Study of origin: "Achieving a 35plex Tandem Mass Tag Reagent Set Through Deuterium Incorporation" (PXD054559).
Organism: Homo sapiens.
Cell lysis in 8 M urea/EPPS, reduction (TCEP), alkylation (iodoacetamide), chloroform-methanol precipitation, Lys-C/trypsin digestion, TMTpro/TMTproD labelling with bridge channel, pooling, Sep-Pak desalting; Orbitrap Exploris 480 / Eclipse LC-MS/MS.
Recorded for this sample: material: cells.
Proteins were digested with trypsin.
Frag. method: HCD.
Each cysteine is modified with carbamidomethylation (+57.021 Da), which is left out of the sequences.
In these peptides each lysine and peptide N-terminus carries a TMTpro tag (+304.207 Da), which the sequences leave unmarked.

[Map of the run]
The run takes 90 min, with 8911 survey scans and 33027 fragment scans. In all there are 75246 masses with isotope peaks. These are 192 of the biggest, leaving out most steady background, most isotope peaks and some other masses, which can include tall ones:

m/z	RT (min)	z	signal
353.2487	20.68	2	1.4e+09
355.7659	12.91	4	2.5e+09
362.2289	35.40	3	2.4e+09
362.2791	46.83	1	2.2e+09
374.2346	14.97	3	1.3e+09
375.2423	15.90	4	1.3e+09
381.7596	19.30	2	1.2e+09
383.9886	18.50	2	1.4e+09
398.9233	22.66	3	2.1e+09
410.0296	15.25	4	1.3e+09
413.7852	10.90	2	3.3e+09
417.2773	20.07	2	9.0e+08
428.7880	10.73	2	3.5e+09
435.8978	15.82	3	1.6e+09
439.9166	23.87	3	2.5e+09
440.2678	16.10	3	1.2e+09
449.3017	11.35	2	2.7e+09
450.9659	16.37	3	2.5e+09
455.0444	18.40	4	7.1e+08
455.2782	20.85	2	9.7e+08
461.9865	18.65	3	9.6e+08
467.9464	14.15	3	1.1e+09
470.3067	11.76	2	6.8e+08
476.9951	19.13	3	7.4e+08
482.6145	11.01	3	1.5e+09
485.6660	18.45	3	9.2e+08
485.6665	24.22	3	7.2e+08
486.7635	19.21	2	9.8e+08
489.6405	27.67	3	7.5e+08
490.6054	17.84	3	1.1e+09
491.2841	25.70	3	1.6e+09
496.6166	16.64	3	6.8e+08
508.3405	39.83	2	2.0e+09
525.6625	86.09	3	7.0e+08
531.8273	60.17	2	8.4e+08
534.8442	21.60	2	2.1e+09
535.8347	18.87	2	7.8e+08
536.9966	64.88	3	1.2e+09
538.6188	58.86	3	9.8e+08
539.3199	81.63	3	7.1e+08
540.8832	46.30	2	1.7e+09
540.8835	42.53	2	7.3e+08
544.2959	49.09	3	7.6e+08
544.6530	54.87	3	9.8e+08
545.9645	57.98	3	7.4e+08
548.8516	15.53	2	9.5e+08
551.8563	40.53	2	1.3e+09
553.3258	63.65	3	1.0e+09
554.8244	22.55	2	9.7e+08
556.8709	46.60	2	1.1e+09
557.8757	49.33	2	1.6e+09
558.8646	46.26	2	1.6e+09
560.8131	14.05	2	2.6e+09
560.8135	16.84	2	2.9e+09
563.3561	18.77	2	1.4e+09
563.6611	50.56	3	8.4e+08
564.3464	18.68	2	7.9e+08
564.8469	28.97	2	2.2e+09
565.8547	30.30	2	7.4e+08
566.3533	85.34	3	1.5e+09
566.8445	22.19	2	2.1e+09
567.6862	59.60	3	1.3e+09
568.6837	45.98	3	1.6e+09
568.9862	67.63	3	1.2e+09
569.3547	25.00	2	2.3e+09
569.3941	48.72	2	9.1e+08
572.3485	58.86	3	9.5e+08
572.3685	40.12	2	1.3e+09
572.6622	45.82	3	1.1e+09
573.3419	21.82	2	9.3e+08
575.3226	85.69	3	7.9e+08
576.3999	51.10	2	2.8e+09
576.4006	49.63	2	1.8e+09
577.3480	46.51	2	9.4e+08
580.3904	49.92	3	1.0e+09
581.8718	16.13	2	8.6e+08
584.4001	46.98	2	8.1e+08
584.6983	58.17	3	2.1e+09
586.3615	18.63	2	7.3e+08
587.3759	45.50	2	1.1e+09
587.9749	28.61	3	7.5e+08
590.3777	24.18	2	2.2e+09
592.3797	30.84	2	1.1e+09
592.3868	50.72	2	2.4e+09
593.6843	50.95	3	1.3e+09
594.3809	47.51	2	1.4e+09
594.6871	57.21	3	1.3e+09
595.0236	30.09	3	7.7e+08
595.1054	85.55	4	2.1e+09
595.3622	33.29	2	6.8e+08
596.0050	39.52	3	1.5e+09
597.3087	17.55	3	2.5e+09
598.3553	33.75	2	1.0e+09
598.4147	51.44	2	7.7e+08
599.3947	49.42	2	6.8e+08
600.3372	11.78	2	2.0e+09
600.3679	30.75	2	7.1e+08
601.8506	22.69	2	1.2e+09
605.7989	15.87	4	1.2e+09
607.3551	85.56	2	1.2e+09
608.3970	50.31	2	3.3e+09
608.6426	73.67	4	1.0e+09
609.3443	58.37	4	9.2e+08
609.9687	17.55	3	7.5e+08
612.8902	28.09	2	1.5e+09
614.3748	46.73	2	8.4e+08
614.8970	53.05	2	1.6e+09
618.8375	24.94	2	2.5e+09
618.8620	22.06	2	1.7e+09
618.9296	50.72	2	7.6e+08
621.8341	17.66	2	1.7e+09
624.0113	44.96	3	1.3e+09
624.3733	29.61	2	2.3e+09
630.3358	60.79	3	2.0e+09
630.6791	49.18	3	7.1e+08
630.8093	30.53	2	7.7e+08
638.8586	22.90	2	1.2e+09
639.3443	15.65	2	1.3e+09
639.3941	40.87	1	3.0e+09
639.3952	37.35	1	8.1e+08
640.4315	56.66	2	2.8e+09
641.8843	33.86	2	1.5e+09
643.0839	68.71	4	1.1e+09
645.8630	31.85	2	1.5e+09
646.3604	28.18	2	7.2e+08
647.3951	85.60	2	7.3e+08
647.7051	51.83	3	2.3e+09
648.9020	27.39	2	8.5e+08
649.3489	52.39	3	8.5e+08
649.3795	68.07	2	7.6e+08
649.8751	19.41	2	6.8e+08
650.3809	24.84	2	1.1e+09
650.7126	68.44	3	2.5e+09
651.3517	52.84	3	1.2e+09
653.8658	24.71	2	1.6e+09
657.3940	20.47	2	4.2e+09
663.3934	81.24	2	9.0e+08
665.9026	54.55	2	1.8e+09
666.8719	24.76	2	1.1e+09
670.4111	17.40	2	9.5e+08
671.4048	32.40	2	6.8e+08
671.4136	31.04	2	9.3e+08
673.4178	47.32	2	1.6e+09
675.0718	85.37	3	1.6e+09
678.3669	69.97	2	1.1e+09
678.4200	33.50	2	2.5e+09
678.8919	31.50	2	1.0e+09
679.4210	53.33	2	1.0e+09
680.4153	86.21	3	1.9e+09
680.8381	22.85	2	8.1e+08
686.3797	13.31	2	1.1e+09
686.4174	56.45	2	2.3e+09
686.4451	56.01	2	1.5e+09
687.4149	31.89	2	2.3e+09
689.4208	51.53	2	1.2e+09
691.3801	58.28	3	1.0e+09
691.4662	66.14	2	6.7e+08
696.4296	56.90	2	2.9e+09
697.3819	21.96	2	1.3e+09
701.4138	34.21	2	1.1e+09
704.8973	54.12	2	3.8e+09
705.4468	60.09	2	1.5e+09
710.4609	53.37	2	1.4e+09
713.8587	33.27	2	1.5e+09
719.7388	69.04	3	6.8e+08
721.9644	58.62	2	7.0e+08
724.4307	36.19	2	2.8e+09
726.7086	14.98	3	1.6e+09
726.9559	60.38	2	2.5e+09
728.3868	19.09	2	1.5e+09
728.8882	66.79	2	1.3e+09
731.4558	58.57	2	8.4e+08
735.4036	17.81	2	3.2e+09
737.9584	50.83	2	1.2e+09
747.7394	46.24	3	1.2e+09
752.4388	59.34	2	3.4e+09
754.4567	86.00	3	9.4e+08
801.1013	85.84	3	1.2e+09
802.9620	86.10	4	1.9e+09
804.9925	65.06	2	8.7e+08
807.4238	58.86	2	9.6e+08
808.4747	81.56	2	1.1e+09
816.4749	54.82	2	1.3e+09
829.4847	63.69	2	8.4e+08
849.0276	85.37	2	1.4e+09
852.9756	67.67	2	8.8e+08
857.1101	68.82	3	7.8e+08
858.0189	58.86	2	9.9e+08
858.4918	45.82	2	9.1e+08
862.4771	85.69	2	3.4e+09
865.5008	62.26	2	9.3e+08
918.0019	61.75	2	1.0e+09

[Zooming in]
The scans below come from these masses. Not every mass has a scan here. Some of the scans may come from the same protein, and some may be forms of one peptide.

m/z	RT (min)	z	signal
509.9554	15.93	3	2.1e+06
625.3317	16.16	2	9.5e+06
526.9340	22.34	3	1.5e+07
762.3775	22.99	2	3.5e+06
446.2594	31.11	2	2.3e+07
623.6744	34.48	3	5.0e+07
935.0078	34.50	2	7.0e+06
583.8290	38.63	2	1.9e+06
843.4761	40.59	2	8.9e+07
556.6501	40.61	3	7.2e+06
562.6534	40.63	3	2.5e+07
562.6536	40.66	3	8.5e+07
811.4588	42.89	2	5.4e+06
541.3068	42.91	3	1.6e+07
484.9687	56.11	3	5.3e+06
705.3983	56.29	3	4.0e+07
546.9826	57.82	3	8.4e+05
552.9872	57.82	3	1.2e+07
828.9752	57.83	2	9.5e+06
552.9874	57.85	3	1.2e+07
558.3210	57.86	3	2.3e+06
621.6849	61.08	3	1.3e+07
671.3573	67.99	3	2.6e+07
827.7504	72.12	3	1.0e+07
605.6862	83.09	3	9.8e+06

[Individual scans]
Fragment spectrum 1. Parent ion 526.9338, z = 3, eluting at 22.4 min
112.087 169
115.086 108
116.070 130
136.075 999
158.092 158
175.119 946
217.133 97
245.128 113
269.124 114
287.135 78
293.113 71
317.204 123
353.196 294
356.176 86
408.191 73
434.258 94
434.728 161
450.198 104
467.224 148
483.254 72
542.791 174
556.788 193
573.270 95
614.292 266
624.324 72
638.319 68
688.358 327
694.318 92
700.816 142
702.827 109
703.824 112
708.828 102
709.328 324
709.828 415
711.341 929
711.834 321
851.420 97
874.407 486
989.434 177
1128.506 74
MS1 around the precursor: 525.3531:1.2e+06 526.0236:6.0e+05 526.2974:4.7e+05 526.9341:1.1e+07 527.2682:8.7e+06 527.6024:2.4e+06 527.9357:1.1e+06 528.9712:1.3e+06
Peptide matches:
- ERDYPFYER [high, 99%]
Explained peaks: 112.087: immonium R-NH3, 136.075: immonium Y, 158.092: y1-NH3, 175.119: y1, 217.133: internal-PF-CO, 245.128: internal-PF, 287.135: y2-NH3, 293.113: internal-YE, 353.196: b3++, 356.176: y5++, 408.191: internal-YPF, 434.258: b1, 434.728: b4++, 450.198: y3-NH3, 467.224: y3, 483.254: b5++, 556.788: b6++, 573.270: y8++, 614.292: y4, 638.319: b7++, 688.358: b3-NH3, 694.318: y5-NH3, 711.341: y5, 851.420: b4-NH3, 874.407: y6, 989.434: y7, 1128.506: y8-NH3

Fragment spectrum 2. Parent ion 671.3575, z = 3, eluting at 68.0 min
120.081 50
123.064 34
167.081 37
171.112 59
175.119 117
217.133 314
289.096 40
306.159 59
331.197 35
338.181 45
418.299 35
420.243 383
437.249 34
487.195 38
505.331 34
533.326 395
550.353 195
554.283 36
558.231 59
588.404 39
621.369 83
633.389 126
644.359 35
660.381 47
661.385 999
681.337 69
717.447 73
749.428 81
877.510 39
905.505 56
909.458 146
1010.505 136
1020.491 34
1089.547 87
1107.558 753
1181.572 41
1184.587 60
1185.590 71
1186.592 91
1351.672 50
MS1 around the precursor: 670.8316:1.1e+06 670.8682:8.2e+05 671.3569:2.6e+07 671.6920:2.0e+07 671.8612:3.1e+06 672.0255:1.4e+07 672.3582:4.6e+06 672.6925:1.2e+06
Peptide matches:
- DLQPFPTCQALVYR [high, 99%]
Explained peaks: 120.081: immonium F, 175.119: y1, 289.096: internal-CQ, 338.181: y2, 420.243: b1, 437.249: y3, 487.195: internal-PTCQ, 505.331: a2, 533.326: b2, 554.283: y9++, 558.231: internal-PTCQA, 621.369: y5, 633.389: a3, 644.359: b3-NH3, 661.385: b3, 749.428: y6, 877.510: a5, 905.505: b5, 909.458: y7, 1010.505: y8, 1089.547: y9-H2O, 1107.558: y9, 1351.672: y11

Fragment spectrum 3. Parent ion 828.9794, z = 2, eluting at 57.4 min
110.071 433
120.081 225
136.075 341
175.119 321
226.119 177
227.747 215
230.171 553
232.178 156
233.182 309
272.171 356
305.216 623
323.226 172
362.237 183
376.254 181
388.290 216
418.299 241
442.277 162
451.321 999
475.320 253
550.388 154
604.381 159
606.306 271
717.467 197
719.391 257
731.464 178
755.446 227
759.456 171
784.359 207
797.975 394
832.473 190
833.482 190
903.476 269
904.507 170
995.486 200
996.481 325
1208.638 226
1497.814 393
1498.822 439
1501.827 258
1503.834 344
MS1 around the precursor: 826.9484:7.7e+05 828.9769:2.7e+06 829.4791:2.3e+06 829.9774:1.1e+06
Peptide matches:
- GDEILAATMK [high, 98%]
Explained peaks: 305.216: cleaved tag, 362.237: b1, 451.321: y1, 606.306: b3, 719.391: b4, 832.473: b5, 833.482: b5 13C

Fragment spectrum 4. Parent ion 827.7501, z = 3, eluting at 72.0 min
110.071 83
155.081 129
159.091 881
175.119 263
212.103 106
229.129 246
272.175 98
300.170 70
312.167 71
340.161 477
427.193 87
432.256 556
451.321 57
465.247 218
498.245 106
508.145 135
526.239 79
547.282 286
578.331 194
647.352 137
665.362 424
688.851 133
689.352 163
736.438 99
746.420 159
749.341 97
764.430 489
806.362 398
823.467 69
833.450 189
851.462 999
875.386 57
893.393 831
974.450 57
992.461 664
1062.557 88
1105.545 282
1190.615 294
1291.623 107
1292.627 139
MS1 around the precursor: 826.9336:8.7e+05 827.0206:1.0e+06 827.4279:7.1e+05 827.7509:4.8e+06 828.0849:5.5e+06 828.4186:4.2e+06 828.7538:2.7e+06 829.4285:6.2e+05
Peptide matches:
- CLSVSPGGQWLVSGSDDGSLR [high, 99%]
Explained peaks: 155.081: internal-PG, 159.091: immonium W, 175.119: y1, 212.103: internal-PGG, 272.175: internal-WL-CO, 300.170: internal-WL, 340.161: internal-PGGQ, 432.256: y4, 465.247: b1, 526.239: internal-PGGQW, 547.282: y5, 578.331: b2, 647.352: b3-H2O, 665.362: b3, 736.438: a4, 746.420: b4-H2O, 749.341: y7, 764.430: b4, 806.362: y8, 823.467: a5, 833.450: b5-H2O, 851.462: b5, 875.386: y9-H2O, 893.393: y9, 974.450: y10-H2O, 992.461: y10, 1062.557: b8, 1105.545: y11, 1190.615: b9, 1291.623: y12, 1292.627: y12 13C

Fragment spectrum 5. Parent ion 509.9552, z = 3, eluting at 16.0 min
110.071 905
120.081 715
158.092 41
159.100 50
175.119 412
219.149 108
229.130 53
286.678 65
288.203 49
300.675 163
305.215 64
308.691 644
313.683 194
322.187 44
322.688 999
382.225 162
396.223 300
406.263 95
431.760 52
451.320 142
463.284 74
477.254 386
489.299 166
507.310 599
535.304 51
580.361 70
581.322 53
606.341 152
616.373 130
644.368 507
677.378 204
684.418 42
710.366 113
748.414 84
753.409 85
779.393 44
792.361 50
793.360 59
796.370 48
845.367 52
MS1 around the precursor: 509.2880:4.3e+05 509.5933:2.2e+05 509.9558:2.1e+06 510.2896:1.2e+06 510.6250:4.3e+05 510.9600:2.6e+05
Peptide matches:
- ETAAAAEEK [high, 98%]
Explained peaks: 305.215: cleaved tag, 406.263: a1, 451.320: y1, 507.310: a2, 535.304: b2, 580.361: y2, 606.341: b3, 677.378: b4, 748.414: b5

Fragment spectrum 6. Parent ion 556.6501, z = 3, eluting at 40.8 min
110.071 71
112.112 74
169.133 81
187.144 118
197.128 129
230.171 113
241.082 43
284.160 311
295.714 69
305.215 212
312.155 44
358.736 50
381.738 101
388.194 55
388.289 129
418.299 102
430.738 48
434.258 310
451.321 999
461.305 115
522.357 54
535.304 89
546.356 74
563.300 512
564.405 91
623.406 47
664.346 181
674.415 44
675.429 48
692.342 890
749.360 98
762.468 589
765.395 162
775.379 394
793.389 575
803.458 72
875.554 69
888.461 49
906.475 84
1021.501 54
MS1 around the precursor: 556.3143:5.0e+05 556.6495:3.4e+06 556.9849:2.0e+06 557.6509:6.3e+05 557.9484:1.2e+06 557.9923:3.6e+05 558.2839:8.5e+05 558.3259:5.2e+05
Peptide matches:
- EEETLDT[Dehydrated]IK [fairly high, 85%]
Explained peaks: 169.133: internal-T[Dehydrated]I-CO, 197.128: internal-T[Dehydrated]I, 305.215: cleaved tag, 312.155: internal-LDT[Dehydrated], 381.738: y4++, 434.258: b1, 451.321: y1, 535.304: a2, 563.300: b2, 564.405: y2, 664.346: a3, 692.342: b3, 762.468: y4, 765.395: a4, 775.379: b4-H2O, 793.389: b4, 875.554: y5, 888.461: b5-H2O, 906.475: b5, 1021.501: b6

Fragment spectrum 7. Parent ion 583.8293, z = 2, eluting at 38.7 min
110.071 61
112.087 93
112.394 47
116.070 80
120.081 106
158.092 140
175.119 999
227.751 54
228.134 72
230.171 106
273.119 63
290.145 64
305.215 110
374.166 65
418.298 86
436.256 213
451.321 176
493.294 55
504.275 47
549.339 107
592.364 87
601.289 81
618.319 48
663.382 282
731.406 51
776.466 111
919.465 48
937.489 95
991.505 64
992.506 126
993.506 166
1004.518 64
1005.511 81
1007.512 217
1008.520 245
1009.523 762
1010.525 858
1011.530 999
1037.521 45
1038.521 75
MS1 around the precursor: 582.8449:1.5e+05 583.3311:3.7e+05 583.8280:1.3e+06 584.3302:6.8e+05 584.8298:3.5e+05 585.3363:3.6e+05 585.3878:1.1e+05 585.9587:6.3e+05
Peptide matches:
- MLNLTDR [high, 99%]
Explained peaks: 112.087: immonium R-NH3, 158.092: y1-NH3, 175.119: y1, 273.119: y2-NH3, 290.145: y2, 305.215: cleaved tag, 374.166: y3-NH3, 436.256: b1, 504.275: y4, 549.339: b2, 601.289: y5-NH3, 618.319: y5, 663.382: b3, 731.406: y6, 776.466: b4

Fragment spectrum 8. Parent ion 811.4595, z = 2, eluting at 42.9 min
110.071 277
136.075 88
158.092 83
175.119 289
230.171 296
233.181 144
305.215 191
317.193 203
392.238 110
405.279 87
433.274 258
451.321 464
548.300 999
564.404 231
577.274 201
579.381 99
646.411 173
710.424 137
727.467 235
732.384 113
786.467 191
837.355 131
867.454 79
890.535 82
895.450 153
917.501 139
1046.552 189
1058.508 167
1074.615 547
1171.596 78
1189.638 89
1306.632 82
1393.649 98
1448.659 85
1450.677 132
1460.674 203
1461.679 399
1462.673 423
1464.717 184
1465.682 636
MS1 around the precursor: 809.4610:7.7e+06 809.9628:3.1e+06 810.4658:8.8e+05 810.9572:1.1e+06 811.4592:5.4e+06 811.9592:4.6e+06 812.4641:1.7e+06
Peptide matches:
- QDPSYYLK [high, 99%]
Explained peaks: 136.075: immonium Y, 305.215: cleaved tag, 405.279: a1, 433.274: b1, 451.321: y1, 548.300: b2, 564.404: y2, 727.467: y3, 732.384: b4, 867.454: a5, 890.535: y4, 895.450: b5, 1058.508: b6, 1074.615: y6, 1171.596: b7, 1189.638: y7

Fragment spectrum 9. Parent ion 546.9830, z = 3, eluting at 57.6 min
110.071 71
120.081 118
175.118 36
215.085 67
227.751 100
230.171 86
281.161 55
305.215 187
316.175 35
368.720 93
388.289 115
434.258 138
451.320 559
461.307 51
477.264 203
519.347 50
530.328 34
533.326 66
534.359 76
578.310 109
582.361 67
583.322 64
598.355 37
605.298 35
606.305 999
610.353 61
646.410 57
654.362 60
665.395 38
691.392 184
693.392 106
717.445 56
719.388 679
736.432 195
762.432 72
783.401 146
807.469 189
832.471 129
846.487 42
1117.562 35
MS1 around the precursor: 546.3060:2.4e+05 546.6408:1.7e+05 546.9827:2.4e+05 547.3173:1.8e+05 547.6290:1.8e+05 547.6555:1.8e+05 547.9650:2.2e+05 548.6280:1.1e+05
Against scan 3, the neutral mass is about 18.02 Da lighter. Recurring here: scan 3's b3, b4, b5 and y1.
Peptide matches:
- GDEILAAT[Dehydrated]MK [fairly high, 90%]
Explained peaks: 215.085: internal-T[Dehydrated]M, 305.215: cleaved tag, 368.720: y4++, 451.320: y1, 477.264: b2, 578.310: a3, 582.361: y2, 606.305: b3, 665.395: y3, 691.392: a4, 719.388: b4, 736.432: y4, 807.469: y5, 832.471: b5

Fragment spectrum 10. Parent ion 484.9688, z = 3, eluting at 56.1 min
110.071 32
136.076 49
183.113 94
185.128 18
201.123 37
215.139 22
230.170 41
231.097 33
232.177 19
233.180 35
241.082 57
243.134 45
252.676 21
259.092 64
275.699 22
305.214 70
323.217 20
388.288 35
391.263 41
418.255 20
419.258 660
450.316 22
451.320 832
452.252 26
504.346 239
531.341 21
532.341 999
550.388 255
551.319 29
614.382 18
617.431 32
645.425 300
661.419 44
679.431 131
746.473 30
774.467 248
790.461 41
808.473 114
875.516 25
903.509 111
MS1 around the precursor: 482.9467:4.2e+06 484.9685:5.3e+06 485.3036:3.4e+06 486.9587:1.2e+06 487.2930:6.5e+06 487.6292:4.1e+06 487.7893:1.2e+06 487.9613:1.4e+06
Peptide matches:
- NILEEVK [medium, 80%]
- NIIEEVK [very low, 20%]
Leucine and isoleucine cannot be told apart here.
Explained peaks (first sequence): 215.139: internal-LE-CO, 231.097: internal-EE-CO, 241.082: internal-EE-H2O, 243.134: internal-LE, 259.092: internal-EE, 275.699: y2++, 305.214: cleaved tag, 391.263: a1, 419.258: b1, 451.320: y1, 504.346: a2, 532.341: b2, 550.388: y2, 617.431: a3, 645.425: b3, 661.419: y3-H2O, 679.431: y3, 746.473: a4, 774.467: b4, 790.461: y4-H2O, 808.473: y4, 875.516: a5, 903.509: b5

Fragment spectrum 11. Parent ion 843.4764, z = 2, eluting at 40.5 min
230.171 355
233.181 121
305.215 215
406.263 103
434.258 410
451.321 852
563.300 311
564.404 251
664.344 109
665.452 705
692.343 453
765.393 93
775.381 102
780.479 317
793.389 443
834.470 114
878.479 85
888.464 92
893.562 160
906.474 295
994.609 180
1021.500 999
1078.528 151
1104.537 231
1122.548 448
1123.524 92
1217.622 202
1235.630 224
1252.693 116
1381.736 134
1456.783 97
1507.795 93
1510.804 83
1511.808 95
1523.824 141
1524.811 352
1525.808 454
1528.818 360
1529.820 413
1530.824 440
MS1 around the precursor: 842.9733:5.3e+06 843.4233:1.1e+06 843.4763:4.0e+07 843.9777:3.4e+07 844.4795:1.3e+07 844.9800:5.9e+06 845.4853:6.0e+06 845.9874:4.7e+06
Compared with scan 6, this peptide measures about 18.01 Da heavier. Shared peaks include that scan's b1, b2, b3, b4, b5, b6, y1 and y2. Moved by the same mass: that scan's y4 to 780.479, y5 to 893.562.
Peptide matches:
- EEETLDTIK [high, 99%]
Explained peaks: 305.215: cleaved tag, 406.263: a1, 434.258: b1, 451.321: y1, 563.300: b2, 564.404: y2, 664.344: a3, 665.452: y3, 692.343: b3, 765.393: a4, 775.381: b4-H2O, 780.479: y4, 793.389: b4, 834.470: p-H2O++, 878.479: a5, 888.464: b5-H2O, 893.562: y5, 906.474: b5, 994.609: y6, 1021.500: b6, 1104.537: b7-H2O, 1122.548: b7, 1217.622: b8-H2O, 1235.630: b8, 1252.693: y8

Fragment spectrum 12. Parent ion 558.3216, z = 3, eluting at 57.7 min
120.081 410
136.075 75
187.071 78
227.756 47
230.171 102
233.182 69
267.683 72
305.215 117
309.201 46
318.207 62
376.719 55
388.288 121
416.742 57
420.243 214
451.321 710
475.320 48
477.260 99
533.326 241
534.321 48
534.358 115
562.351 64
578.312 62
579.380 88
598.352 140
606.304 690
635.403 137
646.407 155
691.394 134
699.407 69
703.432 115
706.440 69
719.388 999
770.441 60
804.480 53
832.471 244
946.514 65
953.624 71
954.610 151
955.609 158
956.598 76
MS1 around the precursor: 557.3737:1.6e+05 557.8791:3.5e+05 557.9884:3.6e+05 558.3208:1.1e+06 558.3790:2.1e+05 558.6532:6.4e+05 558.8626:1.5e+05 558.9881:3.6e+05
Against scan 3, the neutral mass is about 16.00 Da heavier. The peaks in common include that scan's b3, b4, b5 and y1.
Peptide matches:
- GDEILAATM[Oxidation]K [high, 98%]
Explained peaks: 305.215: cleaved tag, 376.719: y4-H2O++, 451.321: y1, 477.260: b2, 534.321: y7++, 534.358: y2-CH4SO, 578.312: a3, 598.352: y2, 606.304: b3, 635.403: y3-CH4SO, 691.394: a4, 699.407: y3, 706.440: y4-CH4SO, 719.388: b4, 770.441: y4, 804.480: a5, 832.471: b5

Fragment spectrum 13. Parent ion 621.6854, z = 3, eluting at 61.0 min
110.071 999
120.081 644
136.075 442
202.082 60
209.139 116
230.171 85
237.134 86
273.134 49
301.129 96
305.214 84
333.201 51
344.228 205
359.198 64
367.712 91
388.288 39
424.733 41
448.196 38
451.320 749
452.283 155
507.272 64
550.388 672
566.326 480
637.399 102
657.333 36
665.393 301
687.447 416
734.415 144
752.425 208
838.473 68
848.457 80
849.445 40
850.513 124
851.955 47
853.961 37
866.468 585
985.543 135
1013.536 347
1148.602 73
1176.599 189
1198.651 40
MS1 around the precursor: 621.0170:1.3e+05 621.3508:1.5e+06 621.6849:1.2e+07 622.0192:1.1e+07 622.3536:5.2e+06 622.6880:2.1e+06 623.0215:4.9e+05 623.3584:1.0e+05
Peptide matches:
- FNVSNFYHVK [high, 99%]
Explained peaks: 110.071: immonium H, 120.081: immonium F, 136.075: immonium Y, 202.082: internal-SN, 209.139: internal-HV-CO, 237.134: internal-HV, 273.134: internal-YH-CO, 301.129: internal-YH, 305.214: cleaved tag, 344.228: y3++, 448.196: internal-FYH, 451.320: y1, 452.283: b1, 550.388: y2, 566.326: b2, 637.399: a3, 657.333: b8++, 665.393: b3, 687.447: y3, 734.415: b4-H2O, 752.425: b4, 838.473: a5, 848.457: b5-H2O, 849.445: b5-NH3, 850.513: y4, 866.468: b5, 985.543: a6, 1013.536: b6, 1148.602: a7, 1176.599: b7, 1198.651: y7

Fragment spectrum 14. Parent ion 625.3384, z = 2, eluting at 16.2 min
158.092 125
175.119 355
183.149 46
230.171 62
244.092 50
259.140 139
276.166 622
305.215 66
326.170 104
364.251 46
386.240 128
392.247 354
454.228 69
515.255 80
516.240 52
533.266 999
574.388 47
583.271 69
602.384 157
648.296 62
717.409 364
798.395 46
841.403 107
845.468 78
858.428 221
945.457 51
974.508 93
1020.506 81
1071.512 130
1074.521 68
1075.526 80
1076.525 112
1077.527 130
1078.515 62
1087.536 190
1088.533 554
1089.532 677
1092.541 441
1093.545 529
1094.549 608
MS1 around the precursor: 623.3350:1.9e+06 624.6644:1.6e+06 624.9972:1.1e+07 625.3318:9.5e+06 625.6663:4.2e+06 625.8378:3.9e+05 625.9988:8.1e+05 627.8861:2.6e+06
Peptide matches:
- SPLDQETR [high, 99%]
Explained peaks: 158.092: y1-NH3, 175.119: y1, 244.092: internal-DQ, 259.140: y2-NH3, 276.166: y2, 305.215: cleaved tag, 326.170: internal-PLD, 364.251: a1, 392.247: b1, 454.228: internal-PLDQ, 515.255: y4-H2O, 516.240: y4-NH3, 533.266: y4, 574.388: a3, 583.271: internal-PLDQE, 602.384: b3, 648.296: y5, 717.409: b4, 841.403: y7-NH3, 845.468: b5, 858.428: y7, 974.508: b6

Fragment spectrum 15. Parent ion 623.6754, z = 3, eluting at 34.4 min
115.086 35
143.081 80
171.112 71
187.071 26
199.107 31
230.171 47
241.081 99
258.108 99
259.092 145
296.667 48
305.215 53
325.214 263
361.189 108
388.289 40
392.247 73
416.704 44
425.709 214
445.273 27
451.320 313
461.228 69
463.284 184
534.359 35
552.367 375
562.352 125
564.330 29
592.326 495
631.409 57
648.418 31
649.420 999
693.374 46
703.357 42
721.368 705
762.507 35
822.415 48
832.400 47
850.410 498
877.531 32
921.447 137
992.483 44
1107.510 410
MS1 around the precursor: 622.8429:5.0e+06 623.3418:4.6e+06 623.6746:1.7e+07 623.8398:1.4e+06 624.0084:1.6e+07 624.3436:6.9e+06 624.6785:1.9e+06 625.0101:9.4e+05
Peptide matches:
- SAEEEAADLPTK [high, 99%]
Explained peaks: 115.086: internal-AA-CO, 143.081: internal-AA, 171.112: internal-PT-CO, 187.071: internal-AD, 199.107: internal-PT, 241.081: internal-EE-H2O, 258.108: internal-AAD, 259.092: internal-EE, 305.215: cleaved tag, 325.214: y3++, 392.247: b1, 445.273: b2-H2O, 451.320: y1, 463.284: b2, 534.359: y2-H2O, 552.367: y2, 564.330: a3, 592.326: b3, 631.409: y3-H2O, 649.420: y3, 693.374: a4, 703.357: b4-H2O, 721.368: b4, 762.507: y4, 822.415: a5, 832.400: b5-H2O, 850.410: b5, 877.531: y5, 921.447: b6, 992.483: b7, 1107.510: b8

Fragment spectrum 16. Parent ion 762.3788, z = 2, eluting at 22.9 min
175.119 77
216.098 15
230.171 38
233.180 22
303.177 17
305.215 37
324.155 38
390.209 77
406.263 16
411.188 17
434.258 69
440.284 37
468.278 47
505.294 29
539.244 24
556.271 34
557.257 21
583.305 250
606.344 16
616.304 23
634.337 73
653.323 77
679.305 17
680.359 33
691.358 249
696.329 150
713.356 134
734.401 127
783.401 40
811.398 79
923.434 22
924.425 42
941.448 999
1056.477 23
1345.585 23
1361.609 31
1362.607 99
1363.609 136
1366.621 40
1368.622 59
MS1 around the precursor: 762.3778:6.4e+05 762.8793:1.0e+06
Peptide matches:
- YDPMPPESQR [high, 99%]
Explained peaks: 175.119: y1, 216.098: internal-SQ, 303.177: y2, 305.215: cleaved tag, 324.155: internal-PPE, 390.209: y3, 411.188: internal-PPES, 440.284: a1, 468.278: b1, 539.244: internal-PPESQ, 583.305: b2, 616.304: y5, 680.359: b3, 696.329: y6-NH3, 713.356: y6, 783.401: a4, 811.398: b4, 923.434: y8-H2O, 924.425: y8-NH3, 941.448: y8, 1056.477: y9

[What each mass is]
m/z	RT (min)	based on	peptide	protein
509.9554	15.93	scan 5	ETAAAAEEK	HOXA11
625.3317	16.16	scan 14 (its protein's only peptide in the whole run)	SPLDQETR	IFT140 (rests on one peptide)
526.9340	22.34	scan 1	ERDYPFYER	RBM15
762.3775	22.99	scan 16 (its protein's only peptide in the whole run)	YDPMPPESQR	PLCG2 (rests on one peptide)
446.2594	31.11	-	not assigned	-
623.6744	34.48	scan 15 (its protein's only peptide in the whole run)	SAEEEAADLPTK	PCNP (rests on one peptide)
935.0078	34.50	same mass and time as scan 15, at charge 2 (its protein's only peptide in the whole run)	SAEEEAADLPTK	PCNP (rests on one peptide)
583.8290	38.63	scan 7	MLNLTDR	HOXA11 (or a close relative)
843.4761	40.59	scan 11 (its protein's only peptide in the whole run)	EEETLDTIK	DDX19A (or a close relative) (rests on one peptide)
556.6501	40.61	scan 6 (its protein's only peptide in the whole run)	EEETLDT[Dehydrated]IK	DDX19A (or a close relative) (rests on one peptide)
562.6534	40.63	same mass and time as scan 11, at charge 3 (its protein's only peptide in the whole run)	EEETLDTIK	DDX19A (or a close relative) (rests on one peptide)
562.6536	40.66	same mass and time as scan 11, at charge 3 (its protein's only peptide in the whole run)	EEETLDTIK	DDX19A (or a close relative) (rests on one peptide)
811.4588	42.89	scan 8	QDPSYYLK	PPIL2
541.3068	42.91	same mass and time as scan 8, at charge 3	QDPSYYLK	PPIL2
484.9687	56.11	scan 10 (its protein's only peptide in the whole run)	NILEEVK (I or L uncertain)	RPS6KB1 (or a close relative) (rests on one peptide)
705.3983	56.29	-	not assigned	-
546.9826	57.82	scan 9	GDEILAAT[Dehydrated]MK	PPIL2
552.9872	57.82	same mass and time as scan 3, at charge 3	GDEILAATMK	PPIL2
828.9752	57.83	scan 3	GDEILAATMK	PPIL2
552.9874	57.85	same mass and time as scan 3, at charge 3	GDEILAATMK	PPIL2
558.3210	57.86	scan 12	GDEILAATM[Oxidation]K	PPIL2
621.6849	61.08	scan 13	FNVSNFYHVK	PPIL2
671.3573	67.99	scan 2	DLQPFPTCQALVYR	BOP1
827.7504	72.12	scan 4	CLSVSPGGQWLVSGSDDGSLR	BOP1
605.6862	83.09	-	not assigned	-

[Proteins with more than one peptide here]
- Scans 2 and 4: 2 peptides of Ribosome biogenesis protein BOP1 (BOP1, Q14137). These scans cover residues 397-410 and 418-438 of its 746 residues.
- Scans 3, 8, 9, 12 and 13: 3 peptides of RING-type E3 ubiquitin-protein ligase PPIL2 (PPIL2, Q13356). These scans cover residues 167-176, 191-198 and 217-226 of its 520 residues.
- Scans 5 and 7: 2 peptides of Homeobox protein Hox-A11 (HOXA11, P31270). These scans cover residues 202-210 and 277-283 of its 313 residues. 1 of the peptides could also come from a close relative.